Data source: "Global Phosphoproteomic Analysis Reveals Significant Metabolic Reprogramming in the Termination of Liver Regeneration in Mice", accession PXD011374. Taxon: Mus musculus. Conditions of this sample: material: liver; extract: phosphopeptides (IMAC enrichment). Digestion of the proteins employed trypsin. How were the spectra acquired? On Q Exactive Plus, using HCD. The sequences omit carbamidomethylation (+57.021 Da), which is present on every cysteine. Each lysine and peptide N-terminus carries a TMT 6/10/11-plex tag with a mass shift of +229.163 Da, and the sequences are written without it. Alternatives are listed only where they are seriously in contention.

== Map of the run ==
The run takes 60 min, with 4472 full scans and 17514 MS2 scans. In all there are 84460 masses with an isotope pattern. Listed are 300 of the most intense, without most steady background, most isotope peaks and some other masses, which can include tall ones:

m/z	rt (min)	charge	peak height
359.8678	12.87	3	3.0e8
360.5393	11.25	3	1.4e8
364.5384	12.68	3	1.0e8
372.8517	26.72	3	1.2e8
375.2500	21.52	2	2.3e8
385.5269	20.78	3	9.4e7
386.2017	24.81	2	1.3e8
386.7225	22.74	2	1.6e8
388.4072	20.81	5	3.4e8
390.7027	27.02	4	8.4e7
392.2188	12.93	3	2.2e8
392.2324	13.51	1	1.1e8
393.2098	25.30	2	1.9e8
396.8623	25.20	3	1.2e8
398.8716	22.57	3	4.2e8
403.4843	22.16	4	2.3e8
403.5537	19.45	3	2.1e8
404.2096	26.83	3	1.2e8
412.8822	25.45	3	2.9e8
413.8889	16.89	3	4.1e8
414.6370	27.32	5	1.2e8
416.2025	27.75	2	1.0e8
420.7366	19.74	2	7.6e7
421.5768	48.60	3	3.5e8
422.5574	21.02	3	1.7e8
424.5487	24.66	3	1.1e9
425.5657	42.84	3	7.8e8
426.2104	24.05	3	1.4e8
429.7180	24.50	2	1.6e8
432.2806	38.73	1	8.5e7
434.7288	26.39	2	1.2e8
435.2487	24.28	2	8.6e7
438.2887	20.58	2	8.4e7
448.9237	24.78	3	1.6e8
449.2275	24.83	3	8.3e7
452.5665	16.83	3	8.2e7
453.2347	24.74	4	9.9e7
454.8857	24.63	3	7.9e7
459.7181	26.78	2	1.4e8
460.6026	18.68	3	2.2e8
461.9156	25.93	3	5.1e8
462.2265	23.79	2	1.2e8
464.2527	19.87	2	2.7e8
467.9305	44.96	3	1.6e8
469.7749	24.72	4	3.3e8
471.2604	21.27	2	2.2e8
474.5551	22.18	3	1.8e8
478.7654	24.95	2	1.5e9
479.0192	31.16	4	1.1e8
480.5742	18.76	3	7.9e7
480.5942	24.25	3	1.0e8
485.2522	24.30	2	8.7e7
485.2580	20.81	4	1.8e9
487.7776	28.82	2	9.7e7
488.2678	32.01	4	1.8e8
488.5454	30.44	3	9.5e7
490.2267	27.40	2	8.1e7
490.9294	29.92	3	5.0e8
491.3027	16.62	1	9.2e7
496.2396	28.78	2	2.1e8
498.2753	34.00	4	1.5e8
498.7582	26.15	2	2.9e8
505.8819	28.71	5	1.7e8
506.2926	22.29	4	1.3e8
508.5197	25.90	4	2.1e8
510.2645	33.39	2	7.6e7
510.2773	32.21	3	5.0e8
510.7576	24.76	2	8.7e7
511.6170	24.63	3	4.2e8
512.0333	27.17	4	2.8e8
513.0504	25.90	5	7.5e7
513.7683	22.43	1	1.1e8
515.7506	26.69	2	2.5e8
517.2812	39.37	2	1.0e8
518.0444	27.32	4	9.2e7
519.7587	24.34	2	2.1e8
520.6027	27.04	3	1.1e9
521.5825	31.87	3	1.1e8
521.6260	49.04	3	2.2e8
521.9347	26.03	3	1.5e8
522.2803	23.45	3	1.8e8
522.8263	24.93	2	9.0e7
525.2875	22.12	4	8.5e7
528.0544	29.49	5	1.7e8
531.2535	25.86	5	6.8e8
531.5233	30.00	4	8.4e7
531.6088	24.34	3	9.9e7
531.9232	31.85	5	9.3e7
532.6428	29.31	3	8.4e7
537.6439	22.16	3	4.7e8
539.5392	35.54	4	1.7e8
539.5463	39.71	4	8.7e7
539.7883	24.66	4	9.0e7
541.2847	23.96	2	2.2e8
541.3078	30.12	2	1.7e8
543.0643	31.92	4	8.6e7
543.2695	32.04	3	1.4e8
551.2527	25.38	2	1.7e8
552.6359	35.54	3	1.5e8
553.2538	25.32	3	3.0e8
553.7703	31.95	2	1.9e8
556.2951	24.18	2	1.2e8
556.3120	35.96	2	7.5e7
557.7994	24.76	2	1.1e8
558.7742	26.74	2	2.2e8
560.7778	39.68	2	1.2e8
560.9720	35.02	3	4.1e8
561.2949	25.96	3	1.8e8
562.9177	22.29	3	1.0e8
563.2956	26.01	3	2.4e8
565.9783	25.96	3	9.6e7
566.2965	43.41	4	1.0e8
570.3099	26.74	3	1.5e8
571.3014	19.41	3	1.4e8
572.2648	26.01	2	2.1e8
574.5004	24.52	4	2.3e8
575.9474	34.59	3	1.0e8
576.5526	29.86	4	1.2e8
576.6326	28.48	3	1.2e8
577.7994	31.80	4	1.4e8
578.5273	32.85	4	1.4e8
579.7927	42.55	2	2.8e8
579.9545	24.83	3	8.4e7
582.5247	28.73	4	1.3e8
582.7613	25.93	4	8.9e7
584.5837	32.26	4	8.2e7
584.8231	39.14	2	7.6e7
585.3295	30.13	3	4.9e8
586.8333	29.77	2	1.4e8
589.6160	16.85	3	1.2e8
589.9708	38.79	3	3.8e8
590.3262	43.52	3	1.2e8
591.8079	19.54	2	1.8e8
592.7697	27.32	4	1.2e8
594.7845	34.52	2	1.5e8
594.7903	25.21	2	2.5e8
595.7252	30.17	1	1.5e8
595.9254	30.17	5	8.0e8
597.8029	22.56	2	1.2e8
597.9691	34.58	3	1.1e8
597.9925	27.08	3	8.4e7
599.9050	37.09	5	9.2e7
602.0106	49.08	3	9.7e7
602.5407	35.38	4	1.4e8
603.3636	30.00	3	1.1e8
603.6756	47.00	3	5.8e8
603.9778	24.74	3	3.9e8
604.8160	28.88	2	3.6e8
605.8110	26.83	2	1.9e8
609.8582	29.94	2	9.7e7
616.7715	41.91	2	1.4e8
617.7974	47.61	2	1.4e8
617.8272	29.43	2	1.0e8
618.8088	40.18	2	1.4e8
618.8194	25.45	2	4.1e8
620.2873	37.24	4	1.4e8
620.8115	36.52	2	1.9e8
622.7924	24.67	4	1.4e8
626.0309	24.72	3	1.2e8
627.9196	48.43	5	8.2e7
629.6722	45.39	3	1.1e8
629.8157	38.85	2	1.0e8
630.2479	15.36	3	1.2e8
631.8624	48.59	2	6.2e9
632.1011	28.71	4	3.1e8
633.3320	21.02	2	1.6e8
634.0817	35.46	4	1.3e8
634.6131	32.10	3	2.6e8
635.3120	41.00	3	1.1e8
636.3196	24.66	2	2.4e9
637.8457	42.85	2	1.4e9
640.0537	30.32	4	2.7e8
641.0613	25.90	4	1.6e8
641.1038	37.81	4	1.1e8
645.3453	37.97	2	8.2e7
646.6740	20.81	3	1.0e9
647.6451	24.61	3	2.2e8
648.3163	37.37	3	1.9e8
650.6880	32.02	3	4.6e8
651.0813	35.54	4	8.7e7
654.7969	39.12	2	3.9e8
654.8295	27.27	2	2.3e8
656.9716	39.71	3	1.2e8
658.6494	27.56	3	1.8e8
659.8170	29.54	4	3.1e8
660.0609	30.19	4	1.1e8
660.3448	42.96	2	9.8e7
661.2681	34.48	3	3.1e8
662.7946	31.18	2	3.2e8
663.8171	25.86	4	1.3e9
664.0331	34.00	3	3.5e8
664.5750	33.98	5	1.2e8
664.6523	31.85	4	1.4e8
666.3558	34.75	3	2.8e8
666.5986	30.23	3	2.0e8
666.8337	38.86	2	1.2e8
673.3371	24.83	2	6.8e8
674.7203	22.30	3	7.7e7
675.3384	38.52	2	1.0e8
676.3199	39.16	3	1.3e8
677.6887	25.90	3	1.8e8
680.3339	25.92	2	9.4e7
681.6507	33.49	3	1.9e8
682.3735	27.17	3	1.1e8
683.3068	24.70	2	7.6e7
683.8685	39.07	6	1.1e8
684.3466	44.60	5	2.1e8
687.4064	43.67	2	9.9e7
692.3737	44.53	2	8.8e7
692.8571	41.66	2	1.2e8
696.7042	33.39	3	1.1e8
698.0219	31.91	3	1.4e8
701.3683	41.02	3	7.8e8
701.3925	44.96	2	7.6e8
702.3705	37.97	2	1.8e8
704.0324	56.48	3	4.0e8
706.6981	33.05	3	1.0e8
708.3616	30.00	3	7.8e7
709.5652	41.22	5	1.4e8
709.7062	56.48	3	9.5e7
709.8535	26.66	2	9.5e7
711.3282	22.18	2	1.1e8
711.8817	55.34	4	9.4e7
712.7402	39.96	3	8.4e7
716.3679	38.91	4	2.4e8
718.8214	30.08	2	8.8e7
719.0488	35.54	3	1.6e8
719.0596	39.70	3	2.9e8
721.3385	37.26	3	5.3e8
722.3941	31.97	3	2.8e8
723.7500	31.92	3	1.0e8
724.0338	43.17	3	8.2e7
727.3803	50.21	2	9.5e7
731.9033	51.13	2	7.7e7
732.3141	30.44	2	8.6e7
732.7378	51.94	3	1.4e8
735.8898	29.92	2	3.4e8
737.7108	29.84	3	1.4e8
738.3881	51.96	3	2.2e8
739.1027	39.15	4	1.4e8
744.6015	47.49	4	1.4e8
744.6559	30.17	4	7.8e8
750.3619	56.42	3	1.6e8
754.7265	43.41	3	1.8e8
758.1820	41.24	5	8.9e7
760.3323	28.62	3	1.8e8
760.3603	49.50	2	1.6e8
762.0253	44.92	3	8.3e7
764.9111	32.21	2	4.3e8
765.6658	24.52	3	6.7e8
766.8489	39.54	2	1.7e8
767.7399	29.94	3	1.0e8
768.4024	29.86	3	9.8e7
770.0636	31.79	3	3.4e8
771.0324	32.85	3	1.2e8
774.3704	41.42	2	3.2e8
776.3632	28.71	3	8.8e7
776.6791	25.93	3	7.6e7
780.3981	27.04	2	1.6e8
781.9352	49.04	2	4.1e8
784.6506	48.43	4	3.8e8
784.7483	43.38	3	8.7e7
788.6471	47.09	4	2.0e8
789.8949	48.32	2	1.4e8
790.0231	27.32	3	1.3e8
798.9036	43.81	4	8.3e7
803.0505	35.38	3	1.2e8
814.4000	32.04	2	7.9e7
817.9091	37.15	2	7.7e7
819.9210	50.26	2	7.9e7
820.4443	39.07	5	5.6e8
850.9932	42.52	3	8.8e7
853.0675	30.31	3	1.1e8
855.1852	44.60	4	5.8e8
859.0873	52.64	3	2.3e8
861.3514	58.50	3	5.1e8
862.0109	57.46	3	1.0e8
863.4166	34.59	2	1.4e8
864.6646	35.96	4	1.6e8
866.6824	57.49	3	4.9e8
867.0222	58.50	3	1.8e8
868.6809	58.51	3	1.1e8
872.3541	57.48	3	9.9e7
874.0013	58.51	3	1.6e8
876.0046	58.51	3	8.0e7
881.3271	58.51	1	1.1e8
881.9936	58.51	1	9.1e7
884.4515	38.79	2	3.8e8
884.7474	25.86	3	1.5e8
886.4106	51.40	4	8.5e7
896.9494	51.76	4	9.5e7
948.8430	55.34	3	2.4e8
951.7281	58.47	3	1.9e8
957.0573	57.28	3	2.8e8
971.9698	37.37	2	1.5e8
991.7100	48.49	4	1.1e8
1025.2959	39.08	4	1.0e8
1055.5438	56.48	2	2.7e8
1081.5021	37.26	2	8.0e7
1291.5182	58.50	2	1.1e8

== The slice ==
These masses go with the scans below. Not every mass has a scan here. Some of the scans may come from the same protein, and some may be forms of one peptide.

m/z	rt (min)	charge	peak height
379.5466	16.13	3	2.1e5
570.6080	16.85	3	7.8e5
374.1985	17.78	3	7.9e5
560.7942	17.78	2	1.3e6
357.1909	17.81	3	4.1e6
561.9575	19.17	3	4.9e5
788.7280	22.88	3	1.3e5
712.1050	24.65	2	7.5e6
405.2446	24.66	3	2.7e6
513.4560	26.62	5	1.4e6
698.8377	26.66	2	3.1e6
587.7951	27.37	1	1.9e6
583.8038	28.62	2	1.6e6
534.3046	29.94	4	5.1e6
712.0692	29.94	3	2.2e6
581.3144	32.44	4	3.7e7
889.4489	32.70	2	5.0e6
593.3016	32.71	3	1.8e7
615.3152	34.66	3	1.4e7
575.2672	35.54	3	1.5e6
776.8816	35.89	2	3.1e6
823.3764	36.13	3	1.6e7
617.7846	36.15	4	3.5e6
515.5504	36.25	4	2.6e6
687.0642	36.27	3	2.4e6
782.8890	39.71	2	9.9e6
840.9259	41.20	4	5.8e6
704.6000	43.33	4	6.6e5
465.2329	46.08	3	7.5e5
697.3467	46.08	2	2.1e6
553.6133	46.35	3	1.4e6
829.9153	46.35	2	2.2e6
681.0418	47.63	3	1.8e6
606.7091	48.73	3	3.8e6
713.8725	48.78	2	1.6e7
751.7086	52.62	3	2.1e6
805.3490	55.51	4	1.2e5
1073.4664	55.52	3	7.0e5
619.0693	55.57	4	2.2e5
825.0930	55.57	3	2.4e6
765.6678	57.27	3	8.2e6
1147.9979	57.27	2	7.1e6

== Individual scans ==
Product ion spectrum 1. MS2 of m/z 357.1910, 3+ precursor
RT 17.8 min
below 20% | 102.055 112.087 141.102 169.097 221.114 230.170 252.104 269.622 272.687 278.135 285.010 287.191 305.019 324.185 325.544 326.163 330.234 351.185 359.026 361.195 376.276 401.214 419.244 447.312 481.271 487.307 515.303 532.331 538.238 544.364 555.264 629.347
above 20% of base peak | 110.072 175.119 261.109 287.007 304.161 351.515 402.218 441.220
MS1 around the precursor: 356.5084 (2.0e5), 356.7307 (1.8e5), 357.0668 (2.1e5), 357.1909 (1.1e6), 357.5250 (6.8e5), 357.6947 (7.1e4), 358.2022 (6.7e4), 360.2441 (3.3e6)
Peak labels: 175.119 (y1 +R) | 304.161 (y2 +E) | 441.220 (y3 +H) | 221.114 (y3^2) | 555.264 (y4 +N) | 278.135 (y4^2) | 287.191 (b1 +G) | 402.218 (b2 +D) | 515.303 (b3 +I) | 629.347 (b4 +N) | 538.238 (y4-17) | 269.622 (y4-17^2) | 326.163 (y5-17^2) | 487.307 (a3) | 351.185 (parent-18^3) | 351.515 (parent-17^3) | 102.055 (imm(E)) | 110.072 (imm(H)) | 112.087 (imm(R-17)) | 230.170 (whole tag)
Possible sequences:
  GDINHER - 0.99
Protein: Sodium/potassium-transporting ATPase subunit beta-1 (Atp1b1, P14094)

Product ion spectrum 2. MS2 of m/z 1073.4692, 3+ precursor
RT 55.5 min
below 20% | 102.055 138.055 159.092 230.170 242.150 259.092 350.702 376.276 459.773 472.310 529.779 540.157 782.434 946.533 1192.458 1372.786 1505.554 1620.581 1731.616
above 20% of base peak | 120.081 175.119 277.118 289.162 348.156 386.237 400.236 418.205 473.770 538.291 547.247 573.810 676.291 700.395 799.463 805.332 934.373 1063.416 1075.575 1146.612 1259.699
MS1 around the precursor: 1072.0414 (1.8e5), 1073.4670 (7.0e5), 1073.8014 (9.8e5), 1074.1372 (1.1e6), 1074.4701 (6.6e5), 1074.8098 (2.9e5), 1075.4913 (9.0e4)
Peak labels: 175.119 (y1 +R) | 289.162 (y2 +N) | 418.205 (y3 +E) | 547.247 (y4 +E) | 676.291 (y5 +E) | 805.332 (y6 +E) | 934.373 (y7 +E) | 1063.416 (y8 +E) | 1192.458 (y9 +E) | 538.291 (b3 +HNG) | 102.055 (imm(E)) | 159.092 (imm(W)) | 230.170 (whole tag)
Possible sequences:
  HNGPHT[Phospho]PWAPRAHEEEEEEEEENR - 0.90
Protein: Protein scribble homolog (Scrib, Q80U72)

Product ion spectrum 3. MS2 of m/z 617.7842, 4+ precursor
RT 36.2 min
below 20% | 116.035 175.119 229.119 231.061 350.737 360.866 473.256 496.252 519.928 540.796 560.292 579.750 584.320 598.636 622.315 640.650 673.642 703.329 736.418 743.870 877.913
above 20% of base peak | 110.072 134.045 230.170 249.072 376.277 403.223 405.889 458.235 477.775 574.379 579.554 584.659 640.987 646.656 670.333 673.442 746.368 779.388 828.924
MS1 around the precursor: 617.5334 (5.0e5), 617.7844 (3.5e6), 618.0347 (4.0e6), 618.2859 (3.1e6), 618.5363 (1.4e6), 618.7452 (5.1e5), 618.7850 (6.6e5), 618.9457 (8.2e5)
Peak labels: 134.045 (y1 +D) | 249.072 (y2 +D) | 477.775 (b4^2) | 877.913 (b11^2) | 116.035 (y1-18) | 231.061 (y2-18) | 540.796 (b6-98^2) | 622.315 (b7-98^2) | 743.870 (b9-98^2) | 779.388 (b10-98^2) | 828.924 (b11-98^2) | 110.072 (imm(H)) | 230.170 (whole tag)
Possible sequences:
  DDKHGS[Phospho]YENAVHSGALDD - 0.90
Protein: T-complex protein 1 subunit alpha (Tcp1, P11983)

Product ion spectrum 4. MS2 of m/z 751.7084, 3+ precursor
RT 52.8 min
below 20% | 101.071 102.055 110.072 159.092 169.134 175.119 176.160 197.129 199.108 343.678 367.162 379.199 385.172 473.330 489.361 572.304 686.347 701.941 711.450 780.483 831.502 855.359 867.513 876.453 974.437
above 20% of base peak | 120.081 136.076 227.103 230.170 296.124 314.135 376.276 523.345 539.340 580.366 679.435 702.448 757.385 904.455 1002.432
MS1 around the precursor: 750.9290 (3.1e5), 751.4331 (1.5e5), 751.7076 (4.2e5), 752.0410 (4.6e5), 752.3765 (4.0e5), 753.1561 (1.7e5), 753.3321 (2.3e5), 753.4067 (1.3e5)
Peak labels: 376.276 (y1 +K) | 523.345 (y2 +F) | 580.366 (y3 +G) | 679.435 (y4 +V) | 780.483 (y5 +T) | 867.513 (y6 +S) | 855.359 (b5) | 1002.432 (b6 +F) | 572.304 (b3-98) | 686.347 (b4-98) | 757.385 (b5-98) | 904.455 (b6-98) | 974.437 (a6) | 199.108 (internal-PE-28) | 227.103 (internal-PE) | 296.124 (internal-PES-18) | 314.135 (internal-PES) | 385.172 (internal-PESA) | 102.055 (imm(E)) | 120.081 (imm(F)) | 230.170 (whole tag)
Possible sequences:
  CLS[Phospho]NAFPESASTVGFK - 0.99
Protein: Caspase recruitment domain family, member 6 (Card6, E9PWH2)

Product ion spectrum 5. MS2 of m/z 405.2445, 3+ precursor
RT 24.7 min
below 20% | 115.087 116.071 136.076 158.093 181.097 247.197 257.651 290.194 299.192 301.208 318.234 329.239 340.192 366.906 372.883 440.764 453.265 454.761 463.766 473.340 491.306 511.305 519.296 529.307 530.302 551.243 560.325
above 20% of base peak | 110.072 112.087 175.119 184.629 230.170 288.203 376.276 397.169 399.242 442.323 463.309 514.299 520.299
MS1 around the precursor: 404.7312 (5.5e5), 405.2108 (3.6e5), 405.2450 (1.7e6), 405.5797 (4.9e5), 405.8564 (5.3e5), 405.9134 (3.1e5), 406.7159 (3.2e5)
Peak labels: no ion series assigned
Possible sequences: no confident match

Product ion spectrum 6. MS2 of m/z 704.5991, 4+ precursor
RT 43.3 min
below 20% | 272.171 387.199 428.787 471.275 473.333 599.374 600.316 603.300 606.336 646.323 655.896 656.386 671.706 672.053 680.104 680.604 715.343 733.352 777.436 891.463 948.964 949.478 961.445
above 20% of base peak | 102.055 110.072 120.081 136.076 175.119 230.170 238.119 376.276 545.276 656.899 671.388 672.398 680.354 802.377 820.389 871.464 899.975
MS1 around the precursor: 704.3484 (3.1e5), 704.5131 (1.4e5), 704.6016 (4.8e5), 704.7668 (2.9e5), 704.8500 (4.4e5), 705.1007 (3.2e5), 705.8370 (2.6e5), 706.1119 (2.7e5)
Peak labels: 175.119 (y1 +R) | 387.199 (y3 +PD) | 948.964 (y14^2) | 545.276 (b3 +EAD) | 646.323 (b4 +T) | 733.352 (b5 +S) | 820.389 (b6 +S) | 777.436 (y11-98^2) | 871.464 (y13-98^2) | 899.975 (y14-98^2) | 715.343 (b5-18) | 802.377 (b6-18) | 680.104 (parent-98^4) | 102.055 (imm(E)) | 230.170 (whole tag) | 680.354 (parent-98^4 13C) | 680.604 (parent-98^4 13C2)
Possible sequences:
  EADTSSVGGMDIELNRKS[Phospho]PDR - 0.90
Protein: Nibrin (Nbn, Q9R207)

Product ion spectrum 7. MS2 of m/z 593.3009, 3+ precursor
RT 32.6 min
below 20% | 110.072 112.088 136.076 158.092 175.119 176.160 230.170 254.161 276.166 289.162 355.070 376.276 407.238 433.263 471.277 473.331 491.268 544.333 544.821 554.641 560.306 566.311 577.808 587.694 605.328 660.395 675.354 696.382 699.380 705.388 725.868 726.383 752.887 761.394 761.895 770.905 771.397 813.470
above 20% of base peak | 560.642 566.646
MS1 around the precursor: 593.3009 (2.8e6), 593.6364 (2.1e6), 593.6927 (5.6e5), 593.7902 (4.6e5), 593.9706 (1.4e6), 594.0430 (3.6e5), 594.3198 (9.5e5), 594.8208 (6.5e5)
Peak labels: 175.119 (y1 +R) | 289.162 (y3 +GG) | 491.268 (y7^2) | 605.328 (y9^2 +VE) | 158.092 (y1-17) | 675.354 (y11-98^2) | 471.277 (b3-98) | 699.380 (b5-98) | 696.382 (b9-98^2) | 560.642 (parent-98^3) | 112.088 (imm(R-17)) | 136.076 (imm(Y)) | 230.170 (whole tag)
Possible sequences:
  TAS[Phospho]VEYKGDGGR - 0.85
  T[Phospho]ASVEYKGDGGR - 0.05
The site of the modification is ambiguous.
Protein: Sphingomyelin phosphodiesterase 3 (Smpd3, Q9JJY3)

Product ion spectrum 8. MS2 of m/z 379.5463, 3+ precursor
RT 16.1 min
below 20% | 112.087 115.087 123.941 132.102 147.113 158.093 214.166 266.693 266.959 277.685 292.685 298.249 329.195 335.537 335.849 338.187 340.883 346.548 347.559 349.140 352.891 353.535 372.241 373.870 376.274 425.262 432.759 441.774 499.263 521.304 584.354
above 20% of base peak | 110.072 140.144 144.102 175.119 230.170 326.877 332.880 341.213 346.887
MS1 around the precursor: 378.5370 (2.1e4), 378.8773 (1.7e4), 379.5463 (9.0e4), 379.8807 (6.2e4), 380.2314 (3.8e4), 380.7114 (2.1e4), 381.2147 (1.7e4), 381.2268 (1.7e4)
Peak labels: 175.119 (y1 +R) | 329.195 (y3 +PG) | 584.354 (y5 +VR) | 292.685 (y5^2) | 158.093 (y1-17) | 277.685 (b3-98^2) | 346.887 (parent-98^3) | 373.870 (parent-17^3) | 112.087 (imm(R-17)) | 230.170 (whole tag)
Possible sequences:
  RS[Phospho]VRPGR - 0.98
Protein: Protein scribble homolog (Scrib, Q80U72)

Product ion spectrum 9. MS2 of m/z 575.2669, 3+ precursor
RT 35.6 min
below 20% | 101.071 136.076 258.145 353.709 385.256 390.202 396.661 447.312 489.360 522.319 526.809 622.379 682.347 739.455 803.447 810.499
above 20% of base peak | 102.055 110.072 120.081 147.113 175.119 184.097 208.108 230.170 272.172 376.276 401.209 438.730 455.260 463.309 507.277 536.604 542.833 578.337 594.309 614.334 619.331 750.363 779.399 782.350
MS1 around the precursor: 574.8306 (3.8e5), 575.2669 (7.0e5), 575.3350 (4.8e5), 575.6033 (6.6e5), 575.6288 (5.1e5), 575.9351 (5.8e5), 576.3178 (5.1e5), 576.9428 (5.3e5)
Peak labels: 175.119 (y1 +R) | 272.172 (y2 +P) | 385.256 (y3 +L) | 522.319 (y4 +H) | 682.347 (y5 +C) | 779.399 (y6 +P) | 390.202 (y6^2) | 438.730 (y7^2 +P) | 507.277 (b2 +NY) | 594.309 (b3 +S) | 750.363 (b5-98) | 110.072 (imm(H)) | 136.076 (imm(Y)) | 230.170 (whole tag)
Possible sequences:
  NYSSS[Phospho]PPCHLPR - 0.85
  NYSS[Phospho]SPPCHLPR - 0.10
The site of the modification is ambiguous.
Protein: Transcriptional repressor NF-X1 (Nfx1, B1AY10)

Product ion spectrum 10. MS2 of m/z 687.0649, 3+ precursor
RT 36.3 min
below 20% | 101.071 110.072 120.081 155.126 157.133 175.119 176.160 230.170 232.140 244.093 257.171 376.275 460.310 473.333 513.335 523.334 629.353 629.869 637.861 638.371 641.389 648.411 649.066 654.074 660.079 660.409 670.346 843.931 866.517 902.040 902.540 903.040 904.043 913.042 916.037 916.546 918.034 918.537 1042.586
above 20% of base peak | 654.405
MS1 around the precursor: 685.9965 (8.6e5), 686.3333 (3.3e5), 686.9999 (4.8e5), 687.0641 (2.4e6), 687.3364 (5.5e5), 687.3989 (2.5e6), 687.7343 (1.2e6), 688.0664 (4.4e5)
Peak labels: 376.275 (y1 +K) | 460.310 (y3^2 +WK) | 916.546 (b4) | 523.334 (y5-98^2) | 1042.586 (b6-98) | 654.405 (parent-98^3) | 230.170 (whole tag)
Possible sequences:
  AKEEGS[Phospho]WKK - 0.90
Protein: Sodium/potassium-transporting ATPase subunit beta-1 (Atp1b1, P14094)

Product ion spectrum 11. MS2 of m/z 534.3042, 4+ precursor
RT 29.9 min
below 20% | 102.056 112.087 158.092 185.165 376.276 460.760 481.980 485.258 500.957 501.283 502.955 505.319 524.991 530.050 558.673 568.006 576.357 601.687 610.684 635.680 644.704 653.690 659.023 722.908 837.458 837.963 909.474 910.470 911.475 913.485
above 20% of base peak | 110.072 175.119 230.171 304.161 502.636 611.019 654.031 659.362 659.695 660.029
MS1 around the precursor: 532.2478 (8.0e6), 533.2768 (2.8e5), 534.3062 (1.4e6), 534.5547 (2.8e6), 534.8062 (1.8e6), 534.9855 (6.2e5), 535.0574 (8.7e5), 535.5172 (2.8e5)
Peak labels: 175.119 (y1 +R) | 304.161 (y2 +E) | 481.980 (b6^3) | 524.991 (b7^3 +E) | 568.006 (b8^3 +E) | 611.019 (b9^3 +E) | 654.031 (b10^3 +E) | 158.092 (y1-17) | 530.050 (parent-17^4) | 102.056 (imm(E)) | 112.087 (imm(R-17)) | 230.171 (whole tag)
Possible sequences:
  LKEEQKEEEER - 0.95
Protein: DDRGK domain-containing protein 1 (Ddrgk1, Q80WW9)

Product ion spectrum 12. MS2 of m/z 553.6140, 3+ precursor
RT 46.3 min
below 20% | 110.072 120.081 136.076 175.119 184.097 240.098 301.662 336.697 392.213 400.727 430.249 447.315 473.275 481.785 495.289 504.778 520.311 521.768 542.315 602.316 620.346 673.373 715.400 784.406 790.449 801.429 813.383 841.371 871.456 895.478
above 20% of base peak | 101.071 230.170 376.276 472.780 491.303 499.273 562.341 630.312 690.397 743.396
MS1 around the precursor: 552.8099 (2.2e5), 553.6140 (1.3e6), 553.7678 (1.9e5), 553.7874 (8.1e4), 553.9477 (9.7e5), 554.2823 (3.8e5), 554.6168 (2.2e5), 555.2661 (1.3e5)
Peak labels: 376.276 (y1 +K) | 491.303 (y2 +D) | 562.341 (y3 +A) | 690.397 (y4 +Q) | 430.249 (b2 +AE) | 841.371 (b5 +S[Phospho]ML) | 673.373 (y4-17) | 336.697 (y4-18^2) | 801.429 (y5-17) | 400.727 (y5-18^2) | 499.273 (b3-98) | 630.312 (b4-98) | 743.396 (b5-98) | 871.456 (b6-98) | 101.071 (imm(Q)) | 230.170 (whole tag)
Possible sequences:
  AES[Phospho]MLQQADK - 0.99
Protein: Plastin-3 (Pls3, Q99K51)

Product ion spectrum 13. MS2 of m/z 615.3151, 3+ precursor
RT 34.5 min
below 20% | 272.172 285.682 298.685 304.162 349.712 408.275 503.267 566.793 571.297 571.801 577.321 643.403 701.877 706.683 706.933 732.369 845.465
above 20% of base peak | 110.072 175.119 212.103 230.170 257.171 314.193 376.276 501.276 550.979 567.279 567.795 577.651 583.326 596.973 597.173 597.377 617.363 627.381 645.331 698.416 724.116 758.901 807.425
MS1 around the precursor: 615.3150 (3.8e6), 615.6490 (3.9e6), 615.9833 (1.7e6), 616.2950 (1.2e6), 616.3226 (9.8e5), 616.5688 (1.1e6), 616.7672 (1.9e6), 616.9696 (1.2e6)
Peak labels: 175.119 (y1 +R) | 285.682 (b3^2 +RSP) | 627.381 (b4 +G) | 314.193 (b4^2) | 698.416 (b5 +A) | 349.712 (b5^2) | 230.170 (whole tag)
Possible sequences:
  RSPGAAPRGDGGAECR via the M+1 peak - 0.50
Protein: Intron Large complex component GCFC2 (Gcfc2, Q8BKT3), if the peptide is right

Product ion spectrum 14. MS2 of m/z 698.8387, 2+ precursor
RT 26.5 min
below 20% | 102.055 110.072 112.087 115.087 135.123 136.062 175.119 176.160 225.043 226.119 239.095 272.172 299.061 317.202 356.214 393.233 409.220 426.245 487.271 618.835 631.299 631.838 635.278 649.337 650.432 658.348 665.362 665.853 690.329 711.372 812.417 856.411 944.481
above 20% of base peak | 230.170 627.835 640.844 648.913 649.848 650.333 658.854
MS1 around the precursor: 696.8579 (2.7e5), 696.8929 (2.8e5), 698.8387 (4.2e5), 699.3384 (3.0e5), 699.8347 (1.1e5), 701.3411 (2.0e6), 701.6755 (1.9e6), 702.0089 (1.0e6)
Peak labels: 175.119 (y1 +R) | 272.172 (y2 +P) | 426.245 (y4 +PG) | 711.372 (y7 +PTS) | 812.417 (y8 +T) | 317.202 (b1 +S) | 409.220 (y4-17) | 487.271 (b3-98) | 649.848 (parent-98^2) | 690.329 (parent-17^2) | 112.087 (imm(R-17)) | 230.170 (whole tag)
Possible sequences:
  STS[Phospho]TPTSPGPR - 0.60
  ST[Phospho]STPTSPGPR - 0.25
  STST[Phospho]PTSPGPR - 0.10
The site of the modification is ambiguous.
Protein: Ataxin-2-like protein (Atxn2l, Q7TQH0)

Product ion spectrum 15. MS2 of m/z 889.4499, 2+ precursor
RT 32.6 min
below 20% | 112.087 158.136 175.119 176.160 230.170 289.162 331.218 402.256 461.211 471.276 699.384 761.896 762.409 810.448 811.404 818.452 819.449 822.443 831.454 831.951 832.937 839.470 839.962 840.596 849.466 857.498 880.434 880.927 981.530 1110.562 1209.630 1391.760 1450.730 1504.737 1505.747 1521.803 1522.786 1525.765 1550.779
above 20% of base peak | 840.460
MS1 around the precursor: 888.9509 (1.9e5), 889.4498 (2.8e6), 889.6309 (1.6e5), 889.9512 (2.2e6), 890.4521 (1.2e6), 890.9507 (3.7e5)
Peak labels: 175.119 (y1 +R) | 289.162 (y3 +GG) | 461.211 (y5 +GD) | 981.530 (y7 +YK) | 331.218 (b1 +T) | 402.256 (b2 +A) | 471.276 (b3-98) | 699.384 (b5-98) | 1391.760 (b9-98) | 840.460 (parent-98^2) | 880.434 (parent-18^2) | 880.927 (parent-17^2) | 112.087 (imm(R-17)) | 230.170 (whole tag)
Possible sequences:
  TAS[Phospho]VEYKGDGGR - 0.99
Protein: Sphingomyelin phosphodiesterase 3 (Smpd3, Q9JJY3)

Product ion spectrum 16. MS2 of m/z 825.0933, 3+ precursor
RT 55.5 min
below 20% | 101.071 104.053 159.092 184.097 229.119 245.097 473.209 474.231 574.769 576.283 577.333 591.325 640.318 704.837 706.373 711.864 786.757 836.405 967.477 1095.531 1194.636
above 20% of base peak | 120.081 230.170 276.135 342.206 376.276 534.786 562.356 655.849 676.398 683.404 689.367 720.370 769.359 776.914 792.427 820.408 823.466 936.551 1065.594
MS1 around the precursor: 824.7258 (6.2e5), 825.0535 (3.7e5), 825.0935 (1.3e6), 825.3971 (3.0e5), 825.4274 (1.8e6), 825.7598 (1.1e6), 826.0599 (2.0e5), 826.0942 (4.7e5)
Peak labels: 376.276 (y1 +K) | 562.356 (y2 +W) | 676.398 (y3 +N) | 823.466 (y4 +F) | 936.551 (y5 +I) | 1065.594 (y6 +E) | 1194.636 (y7 +E) | 640.318 (b9^2) | 704.837 (b10^2 +E) | 769.359 (b11^2 +E) | 683.404 (b4-98) | 342.206 (b4-98^2) | 474.231 (b6-18^2) | 534.786 (b8-98^2) | 574.769 (b8-18^2) | 591.325 (b9-98^2) | 655.849 (b10-98^2) | 720.370 (b11-98^2) | 776.914 (b12-98^2) | 792.427 (parent-98^3) | 229.119 (internal-EV) | 120.081 (imm(F)) | 159.092 (imm(W)) | 230.170 (whole tag)
Possible sequences:
  REVS[Phospho]PSSNLEEIFNWK - 0.99
Protein: Protein ABHD15 (Abhd15, Q5F2F2)

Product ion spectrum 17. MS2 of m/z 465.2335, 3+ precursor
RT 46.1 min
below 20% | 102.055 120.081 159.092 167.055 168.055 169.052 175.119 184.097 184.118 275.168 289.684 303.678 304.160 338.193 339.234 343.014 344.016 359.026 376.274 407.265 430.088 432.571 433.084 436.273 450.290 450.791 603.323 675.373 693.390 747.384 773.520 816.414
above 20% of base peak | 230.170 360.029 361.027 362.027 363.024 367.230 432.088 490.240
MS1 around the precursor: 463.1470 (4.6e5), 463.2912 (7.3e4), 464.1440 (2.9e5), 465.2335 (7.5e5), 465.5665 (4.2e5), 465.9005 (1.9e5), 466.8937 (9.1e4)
Peak labels: 175.119 (y1 +R) | 304.160 (y2 +E) | 490.240 (y3 +W) | 603.323 (y4 +L) | 747.384 (y6 +GS) | 367.230 (b1 +H) | 184.118 (b1^2) | 275.168 (b3-98^2) | 303.678 (b4-98^2) | 693.390 (b5-98) | 339.234 (a1) | 432.571 (parent-98^3) | 102.055 (imm(E)) | 159.092 (imm(W)) | 230.170 (whole tag)
Possible sequences:
  HLS[Phospho]GSLWER - 0.98
Protein: UDP-sugar transporter protein SLC35A5 (Slc35a5, Q921R7)

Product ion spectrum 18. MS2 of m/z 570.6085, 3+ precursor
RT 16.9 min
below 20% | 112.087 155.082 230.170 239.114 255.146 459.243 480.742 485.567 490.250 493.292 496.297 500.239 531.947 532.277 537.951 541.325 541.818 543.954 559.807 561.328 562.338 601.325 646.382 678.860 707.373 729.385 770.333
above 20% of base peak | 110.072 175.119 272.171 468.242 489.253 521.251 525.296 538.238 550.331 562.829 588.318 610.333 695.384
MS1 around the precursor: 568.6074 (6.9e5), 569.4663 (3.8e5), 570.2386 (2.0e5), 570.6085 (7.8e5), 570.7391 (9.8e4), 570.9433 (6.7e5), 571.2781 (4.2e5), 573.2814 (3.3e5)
Peak labels: 175.119 (y1 +R) | 601.325 (y5) | 729.385 (y6 +Q) | 537.951 (parent-98^3) | 112.087 (imm(R-17)) | 230.170 (whole tag)
Possible sequences:
  WS[Phospho]PEATQPVETR - 0.85
  WSPEAT[Phospho]QPVETR - 0.05
The site of the modification is ambiguous.
Protein: Insulin-like 3 (Insl3, O09107)

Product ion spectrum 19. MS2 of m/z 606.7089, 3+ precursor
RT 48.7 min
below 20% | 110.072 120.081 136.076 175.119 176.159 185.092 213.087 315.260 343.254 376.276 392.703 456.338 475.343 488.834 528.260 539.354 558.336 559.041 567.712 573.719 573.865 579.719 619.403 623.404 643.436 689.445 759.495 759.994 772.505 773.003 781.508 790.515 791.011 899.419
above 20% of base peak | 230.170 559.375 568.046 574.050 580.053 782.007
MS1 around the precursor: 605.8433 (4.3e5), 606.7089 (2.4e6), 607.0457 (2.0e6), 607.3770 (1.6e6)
Peak labels: 376.276 (y1 +K) | 475.343 (y2 +V) | 343.254 (b1 +L) | 456.338 (b2 +L) | 619.403 (b3 +Y) | 488.834 (b4^2 +K) | 539.354 (b5^2 +T) | 643.436 (y4-98) | 689.445 (y8-98^2) | 573.865 (b6-98^2) | 623.404 (b7-98^2) | 315.260 (a1) | 574.050 (parent-98^3) | 136.076 (imm(Y)) | 230.170 (whole tag)
Possible sequences:
  LLYKTS[Phospho]VVK - 0.95
Protein: Sphingomyelin phosphodiesterase 3 (Smpd3, Q9JJY3)

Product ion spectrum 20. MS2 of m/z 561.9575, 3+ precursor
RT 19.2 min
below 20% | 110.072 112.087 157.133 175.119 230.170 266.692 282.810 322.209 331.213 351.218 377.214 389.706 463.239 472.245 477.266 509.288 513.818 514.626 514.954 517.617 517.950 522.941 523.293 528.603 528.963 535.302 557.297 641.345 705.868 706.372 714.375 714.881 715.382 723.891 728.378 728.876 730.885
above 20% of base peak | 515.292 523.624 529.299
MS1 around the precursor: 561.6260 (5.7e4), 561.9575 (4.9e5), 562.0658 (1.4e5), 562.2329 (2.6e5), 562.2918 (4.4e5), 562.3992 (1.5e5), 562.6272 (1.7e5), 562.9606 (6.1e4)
Peak labels: 175.119 (y1 +R) | 266.692 (y2^2 +K) | 331.213 (y3^2 +E) | 322.209 (y3-18^2) | 557.297 (y8-98^2) | 377.214 (b5-98^2) | 463.239 (b7-98^2) | 529.299 (parent-98^3) | 112.087 (imm(R-17)) | 230.170 (whole tag)
Possible sequences:
  SRPNS[Phospho]GDEKR - 0.85
  S[Phospho]RPNSGDEKR - 0.10
The site of the modification is ambiguous.
Protein: Cytokine-like nuclear factor N-PAC (Glyr1, Q922P9)

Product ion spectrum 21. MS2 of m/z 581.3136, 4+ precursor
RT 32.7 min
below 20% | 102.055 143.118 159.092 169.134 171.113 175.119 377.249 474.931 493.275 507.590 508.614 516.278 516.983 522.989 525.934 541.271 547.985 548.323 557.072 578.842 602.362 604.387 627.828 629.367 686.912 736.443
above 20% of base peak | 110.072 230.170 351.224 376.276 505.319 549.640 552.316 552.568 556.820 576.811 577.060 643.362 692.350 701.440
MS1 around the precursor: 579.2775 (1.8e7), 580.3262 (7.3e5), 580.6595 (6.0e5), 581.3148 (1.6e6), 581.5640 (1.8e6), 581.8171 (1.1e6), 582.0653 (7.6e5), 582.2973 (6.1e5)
Peak labels: 376.276 (y1 +K) | 505.319 (y2 +E) | 604.387 (y3 +V) | 701.440 (y4 +P) | 351.224 (y4^2) | 627.828 (b7^2) | 692.350 (b8^2 +E) | 507.590 (b9^3 +H) | 541.271 (b10^3 +T) | 578.842 (b7-98^2) | 643.362 (b8-98^2) | 556.820 (parent-98^4) | 576.811 (parent-18^4) | 577.060 (parent-17^4) | 102.055 (imm(E)) | 110.072 (imm(H)) | 230.170 (whole tag) | 557.072 (parent-98^4 13C)
Possible sequences:
  KAS[Phospho]VSNEEHTPVEK - 0.60
  KASVS[Phospho]NEEHTPVEK - 0.35
The site of the modification is ambiguous.
Protein: Chimaerin (Chn2, Q3V2R3)

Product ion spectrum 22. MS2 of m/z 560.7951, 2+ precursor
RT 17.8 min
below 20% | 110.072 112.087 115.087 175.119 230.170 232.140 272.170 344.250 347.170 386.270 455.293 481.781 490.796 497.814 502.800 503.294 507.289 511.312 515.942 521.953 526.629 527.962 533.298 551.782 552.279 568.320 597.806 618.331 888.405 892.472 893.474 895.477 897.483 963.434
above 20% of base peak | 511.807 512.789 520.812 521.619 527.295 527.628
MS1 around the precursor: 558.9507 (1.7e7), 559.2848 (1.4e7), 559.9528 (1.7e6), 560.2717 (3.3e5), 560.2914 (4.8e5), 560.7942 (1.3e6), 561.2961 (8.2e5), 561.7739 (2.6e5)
Peak labels: 175.119 (y1 +R) | 272.170 (y2 +P) | 568.320 (y6) | 386.270 (b1 +R) | 455.293 (b2-98) | 511.807 (parent-98^2) | 551.782 (parent-18^2) | 552.279 (parent-17^2) | 112.087 (imm(R-17)) | 230.170 (whole tag)
Possible sequences:
  RS[Phospho]PGAAPR - 0.99
Protein: Intron Large complex component GCFC2 (Gcfc2, Q8BKT3)

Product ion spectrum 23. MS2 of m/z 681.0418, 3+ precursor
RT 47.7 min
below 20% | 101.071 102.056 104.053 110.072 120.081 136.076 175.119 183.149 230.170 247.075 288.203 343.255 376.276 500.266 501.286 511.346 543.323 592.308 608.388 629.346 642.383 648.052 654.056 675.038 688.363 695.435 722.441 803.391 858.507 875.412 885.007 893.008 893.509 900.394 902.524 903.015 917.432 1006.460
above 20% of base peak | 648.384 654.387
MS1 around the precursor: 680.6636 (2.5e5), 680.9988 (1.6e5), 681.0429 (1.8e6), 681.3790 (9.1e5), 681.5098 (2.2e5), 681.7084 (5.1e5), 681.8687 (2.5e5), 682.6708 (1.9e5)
Peak labels: 175.119 (y1 +R) | 858.507 (y8) | 608.388 (y9^2 +K) | 722.441 (y11^2 +VE) | 592.308 (b6^2) | 500.266 (b3-98) | 543.323 (b6-98^2) | 885.007 (b13-98^2) | 648.384 (parent-98^3) | 675.038 (parent-18^3) | 102.056 (imm(E)) | 230.170 (whole tag)
Possible sequences:
  S[Phospho]NSVEKPVSSLLSR - 0.50
  SNS[Phospho]VEKPVSSLLSR - 0.40
The site of the modification is ambiguous.
Protein: Ena/VASP-like protein (Evl, P70429)

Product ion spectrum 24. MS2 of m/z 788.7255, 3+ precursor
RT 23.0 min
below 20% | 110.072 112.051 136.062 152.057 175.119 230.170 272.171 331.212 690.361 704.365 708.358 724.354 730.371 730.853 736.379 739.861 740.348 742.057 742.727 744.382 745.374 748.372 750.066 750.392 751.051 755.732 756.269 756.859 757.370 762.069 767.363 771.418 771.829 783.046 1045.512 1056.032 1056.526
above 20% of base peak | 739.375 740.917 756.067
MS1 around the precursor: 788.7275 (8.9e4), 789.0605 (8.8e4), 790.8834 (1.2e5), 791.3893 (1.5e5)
Peak labels: 175.119 (y1 +R) | 331.212 (b1 +T) | 724.354 (b13-98^2) | 756.067 (parent-98^3) | 783.046 (parent-17^3) | 230.170 (whole tag)
Possible sequences:
  TVSSS[Phospho]NGGESSSRSAEKR - 0.10
  TVS[Phospho]SSNGGESSSRSAEKR - 0.10
  TVSSSNGGESSS[Phospho]RSAEKR - 0.05
  TVSS[Phospho]SNGGESSSRSAEKR - 0.05
The site of the modification is ambiguous.
Protein: PEST proteolytic signal-containing nuclear protein (Pcnp, Q6P8I4), if the peptide is right

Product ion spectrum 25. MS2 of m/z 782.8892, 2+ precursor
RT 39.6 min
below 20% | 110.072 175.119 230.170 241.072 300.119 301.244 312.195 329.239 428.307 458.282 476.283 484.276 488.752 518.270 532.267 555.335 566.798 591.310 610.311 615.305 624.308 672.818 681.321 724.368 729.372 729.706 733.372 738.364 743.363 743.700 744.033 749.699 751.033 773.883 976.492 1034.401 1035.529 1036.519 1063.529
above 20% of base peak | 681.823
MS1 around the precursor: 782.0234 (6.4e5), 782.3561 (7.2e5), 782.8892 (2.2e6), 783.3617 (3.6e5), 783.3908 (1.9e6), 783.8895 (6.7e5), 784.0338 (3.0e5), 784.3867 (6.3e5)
Peak labels: 743.363 (y4) | 329.239 (b1 +V) | 428.307 (b2 +V) | 301.244 (a1) | 773.883 (parent-18^2) | 230.170 (whole tag)
Possible sequences:
  VVGGT[Phospho]VT[Phospho]GEK - 0.50
Protein: Adhesion G protein-coupled receptor E1 (Adgre1, Q61549), if the peptide is right

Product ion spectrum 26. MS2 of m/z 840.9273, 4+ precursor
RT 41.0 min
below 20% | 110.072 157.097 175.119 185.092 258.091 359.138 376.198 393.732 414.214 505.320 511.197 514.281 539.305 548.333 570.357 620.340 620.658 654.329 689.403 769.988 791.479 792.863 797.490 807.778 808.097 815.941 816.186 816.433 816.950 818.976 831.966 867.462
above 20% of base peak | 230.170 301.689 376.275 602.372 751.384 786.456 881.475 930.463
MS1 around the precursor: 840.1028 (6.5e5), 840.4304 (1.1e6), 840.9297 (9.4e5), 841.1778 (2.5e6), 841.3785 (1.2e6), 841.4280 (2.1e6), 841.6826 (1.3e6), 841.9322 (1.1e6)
Peak labels: no ion series assigned
Possible sequences: not identified

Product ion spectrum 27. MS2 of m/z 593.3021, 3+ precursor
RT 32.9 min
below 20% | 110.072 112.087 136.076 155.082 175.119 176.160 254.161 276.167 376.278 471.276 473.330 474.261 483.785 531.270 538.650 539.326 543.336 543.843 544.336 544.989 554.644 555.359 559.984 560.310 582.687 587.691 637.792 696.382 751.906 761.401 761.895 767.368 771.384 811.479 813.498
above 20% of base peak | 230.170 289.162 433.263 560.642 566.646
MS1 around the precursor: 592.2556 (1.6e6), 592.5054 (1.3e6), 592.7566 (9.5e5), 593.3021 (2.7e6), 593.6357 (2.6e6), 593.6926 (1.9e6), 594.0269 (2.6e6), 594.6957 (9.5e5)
Peak labels: 175.119 (y1 +R) | 289.162 (y3 +GG) | 471.276 (b3-98) | 696.382 (b9-98^2) | 560.642 (parent-98^3) | 112.087 (imm(R-17)) | 136.076 (imm(Y)) | 230.170 (whole tag)
Possible sequences:
  T[Phospho]ASVEYKGDGGR - 0.40
  TAS[Phospho]VEYKGDGGR - 0.40
The site of the modification is ambiguous.
Protein: Sphingomyelin phosphodiesterase 3 (Smpd3, Q9JJY3)

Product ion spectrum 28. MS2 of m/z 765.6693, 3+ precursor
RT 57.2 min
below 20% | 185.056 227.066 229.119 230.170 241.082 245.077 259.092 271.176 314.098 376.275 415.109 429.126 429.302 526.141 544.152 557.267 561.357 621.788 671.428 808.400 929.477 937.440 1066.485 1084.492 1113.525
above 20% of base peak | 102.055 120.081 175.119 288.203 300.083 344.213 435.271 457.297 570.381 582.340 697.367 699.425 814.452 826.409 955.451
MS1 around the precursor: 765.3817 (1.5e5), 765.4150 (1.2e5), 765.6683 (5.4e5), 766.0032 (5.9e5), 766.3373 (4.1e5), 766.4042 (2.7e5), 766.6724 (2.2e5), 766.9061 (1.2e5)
Peak labels: 175.119 (y1 +R) | 288.203 (y2 +L) | 435.271 (y3 +F) | 582.340 (y4 +F) | 697.367 (y5 +D) | 826.409 (y6 +E) | 955.451 (y7 +E) | 1084.492 (y8 +E) | 344.213 (b1 +N) | 457.297 (b2 +L) | 570.381 (b3 +L) | 699.425 (b4 +E) | 814.452 (b5 +D) | 929.477 (b6 +D) | 271.176 (y2-17) | 808.400 (y6-18) | 937.440 (y7-18) | 1066.485 (y8-18) | 1113.525 (b8-98) | 429.302 (a2) | 671.428 (a4) | 227.066 (internal-ED-18) | 241.082 (internal-EE-18) | 245.077 (internal-ED) | 259.092 (internal-EE) | 102.055 (imm(E)) | 120.081 (imm(F)) | 230.170 (whole tag)
Possible sequences:
  NLLEDDS[Phospho]DEEEDFFLR - 0.99
Protein: Vesicle-associated membrane protein 4 (Vamp4, O70480)

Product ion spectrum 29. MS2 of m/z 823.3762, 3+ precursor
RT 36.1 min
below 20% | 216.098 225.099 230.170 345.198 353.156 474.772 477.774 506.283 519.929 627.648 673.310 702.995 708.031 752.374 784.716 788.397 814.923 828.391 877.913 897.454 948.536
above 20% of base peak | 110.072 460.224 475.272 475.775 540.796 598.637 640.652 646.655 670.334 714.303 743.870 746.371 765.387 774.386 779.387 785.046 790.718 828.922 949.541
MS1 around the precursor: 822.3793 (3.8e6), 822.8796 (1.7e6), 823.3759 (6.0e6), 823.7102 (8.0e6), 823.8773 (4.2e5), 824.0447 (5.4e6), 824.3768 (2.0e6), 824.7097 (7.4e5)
Peak labels: 714.303 (y7) | 345.198 (b1 +D) | 460.224 (b2 +D) | 477.774 (b4^2 +KH) | 506.283 (b5^2 +G) | 877.913 (b11^2) | 540.796 (b6-98^2) | 743.870 (b9-98^2) | 779.387 (b10-98^2) | 828.922 (b11-98^2) | 897.454 (b12-98^2) | 790.718 (parent-98^3) | 216.098 (internal-SGA) | 225.099 (internal-HS) | 353.156 (internal-HSGA) | 110.072 (imm(H)) | 230.170 (whole tag)
Possible sequences:
  DDKHGS[Phospho]YENAVHSGALDD - 0.99
Protein: T-complex protein 1 subunit alpha (Tcp1, P11983)

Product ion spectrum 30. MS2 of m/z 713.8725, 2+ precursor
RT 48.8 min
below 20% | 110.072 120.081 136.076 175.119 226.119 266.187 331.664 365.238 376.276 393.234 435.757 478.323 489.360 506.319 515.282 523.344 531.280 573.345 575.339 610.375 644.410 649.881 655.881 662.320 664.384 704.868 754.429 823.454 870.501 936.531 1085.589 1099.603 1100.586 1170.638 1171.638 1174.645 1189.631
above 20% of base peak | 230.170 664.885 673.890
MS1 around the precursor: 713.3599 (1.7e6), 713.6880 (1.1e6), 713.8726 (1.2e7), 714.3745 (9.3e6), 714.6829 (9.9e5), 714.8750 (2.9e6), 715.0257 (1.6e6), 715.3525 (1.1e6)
Peak labels: 376.276 (y1 +K) | 523.344 (y2 +F) | 610.375 (y3 +S) | 754.429 (y5 +GS) | 393.234 (b1 +Y) | 506.319 (b2 +I) | 823.454 (y6-98) | 936.531 (y7-98) | 575.339 (b3-98) | 365.238 (a1) | 478.323 (a2) | 664.885 (parent-98^2) | 704.868 (parent-18^2) | 120.081 (imm(F)) | 136.076 (imm(Y)) | 230.170 (whole tag)
Possible sequences:
  YIS[Phospho]GSSFK - 0.98
Protein: Estradiol 17 beta-dehydrogenase 5 (Akr1c6, P70694)

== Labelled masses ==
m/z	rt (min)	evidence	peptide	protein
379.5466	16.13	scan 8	RS[Phospho]VRPGR	Scrib
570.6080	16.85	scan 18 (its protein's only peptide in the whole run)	WS[Phospho]PEATQPVETR (site uncertain)	Insl3 (rests on one peptide)
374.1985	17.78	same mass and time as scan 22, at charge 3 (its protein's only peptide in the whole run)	RS[Phospho]PGAAPR	Gcfc2 (rests on one peptide)
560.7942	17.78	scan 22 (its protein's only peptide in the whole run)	RS[Phospho]PGAAPR	Gcfc2 (rests on one peptide)
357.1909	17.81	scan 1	GDINHER	Atp1b1
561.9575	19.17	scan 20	SRPNS[Phospho]GDEKR (site uncertain)	Glyr1
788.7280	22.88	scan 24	TVSSS[Phospho]NGGESSSRSAEKR (only a guess)	Pcnp, if the peptide is right
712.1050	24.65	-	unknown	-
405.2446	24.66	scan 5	unknown	-
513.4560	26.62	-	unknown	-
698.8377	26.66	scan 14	STS[Phospho]TPTSPGPR (site uncertain)	Atxn2l
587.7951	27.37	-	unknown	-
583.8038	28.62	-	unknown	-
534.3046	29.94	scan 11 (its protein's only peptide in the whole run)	LKEEQKEEEER	Ddrgk1 (rests on one peptide)
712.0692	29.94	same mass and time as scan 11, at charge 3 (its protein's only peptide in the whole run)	LKEEQKEEEER	Ddrgk1 (rests on one peptide)
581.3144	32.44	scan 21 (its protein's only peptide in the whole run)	KAS[Phospho]VSNEEHTPVEK (site uncertain)	Chn2 (rests on one peptide)
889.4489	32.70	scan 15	TAS[Phospho]VEYKGDGGR	Smpd3
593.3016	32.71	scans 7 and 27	TAS[Phospho]VEYKGDGGR (site uncertain)	Smpd3
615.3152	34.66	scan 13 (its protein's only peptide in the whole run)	RSPGAAPRGDGGAECR via the M+1 peak (uncertain)	Gcfc2, if the peptide is right (rests on one peptide)
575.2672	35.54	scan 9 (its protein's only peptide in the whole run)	NYSSS[Phospho]PPCHLPR (site uncertain)	Nfx1 (rests on one peptide)
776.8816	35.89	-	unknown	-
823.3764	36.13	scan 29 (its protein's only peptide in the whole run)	DDKHGS[Phospho]YENAVHSGALDD	Tcp1 (rests on one peptide)
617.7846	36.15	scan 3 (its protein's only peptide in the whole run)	DDKHGS[Phospho]YENAVHSGALDD	Tcp1 (rests on one peptide)
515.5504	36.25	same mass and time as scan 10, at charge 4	AKEEGS[Phospho]WKK	Atp1b1
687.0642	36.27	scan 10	AKEEGS[Phospho]WKK	Atp1b1
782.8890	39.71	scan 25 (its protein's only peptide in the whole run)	VVGGT[Phospho]VT[Phospho]GEK (only a guess)	Adgre1, if the peptide is right (rests on one peptide)
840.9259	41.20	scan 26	unknown	-
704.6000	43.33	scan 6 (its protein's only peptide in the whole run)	EADTSSVGGMDIELNRKS[Phospho]PDR	Nbn (rests on one peptide)
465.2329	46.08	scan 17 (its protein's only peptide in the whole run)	HLS[Phospho]GSLWER	Slc35a5 (rests on one peptide)
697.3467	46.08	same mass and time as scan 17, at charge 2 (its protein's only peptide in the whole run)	HLS[Phospho]GSLWER	Slc35a5 (rests on one peptide)
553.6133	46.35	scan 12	AES[Phospho]MLQQADK	Pls3
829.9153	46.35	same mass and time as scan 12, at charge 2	AES[Phospho]MLQQADK	Pls3
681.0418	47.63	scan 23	S[Phospho]NSVEKPVSSLLSR (site uncertain)	Evl
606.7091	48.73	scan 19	LLYKTS[Phospho]VVK	Smpd3
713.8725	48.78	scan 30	YIS[Phospho]GSSFK	Akr1c6
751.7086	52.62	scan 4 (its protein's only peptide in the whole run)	CLS[Phospho]NAFPESASTVGFK	Card6 (rests on one peptide)
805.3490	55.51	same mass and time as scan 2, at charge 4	HNGPHT[Phospho]PWAPRAHEEEEEEEEENR	Scrib
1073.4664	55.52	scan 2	HNGPHT[Phospho]PWAPRAHEEEEEEEEENR	Scrib
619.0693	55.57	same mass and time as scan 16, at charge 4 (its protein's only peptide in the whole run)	REVS[Phospho]PSSNLEEIFNWK	Abhd15 (rests on one peptide)
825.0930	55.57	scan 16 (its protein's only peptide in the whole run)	REVS[Phospho]PSSNLEEIFNWK	Abhd15 (rests on one peptide)
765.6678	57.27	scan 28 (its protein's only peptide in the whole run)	NLLEDDS[Phospho]DEEEDFFLR	Vamp4 (rests on one peptide)
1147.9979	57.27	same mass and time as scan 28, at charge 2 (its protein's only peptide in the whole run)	NLLEDDS[Phospho]DEEEDFFLR	Vamp4 (rests on one peptide)

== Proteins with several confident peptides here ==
- Scans 1 and 10: 2 peptides of Sodium/potassium-transporting ATPase subunit beta-1 (Atp1b1, P14094). These scans cover residues 6-14 and 137-143 of its 304 residues.
- Scans 2 and 8: 2 peptides of Protein scribble homolog (Scrib, Q80U72). These scans cover residues 643-666 and 1651-1657 of its 1665 residues.
- Scans 7, 15, 19 and 27: 2 peptides of Sphingomyelin phosphodiesterase 3 (Smpd3, Q9JJY3). These scans cover residues 206-217 and 321-329 of its 655 residues.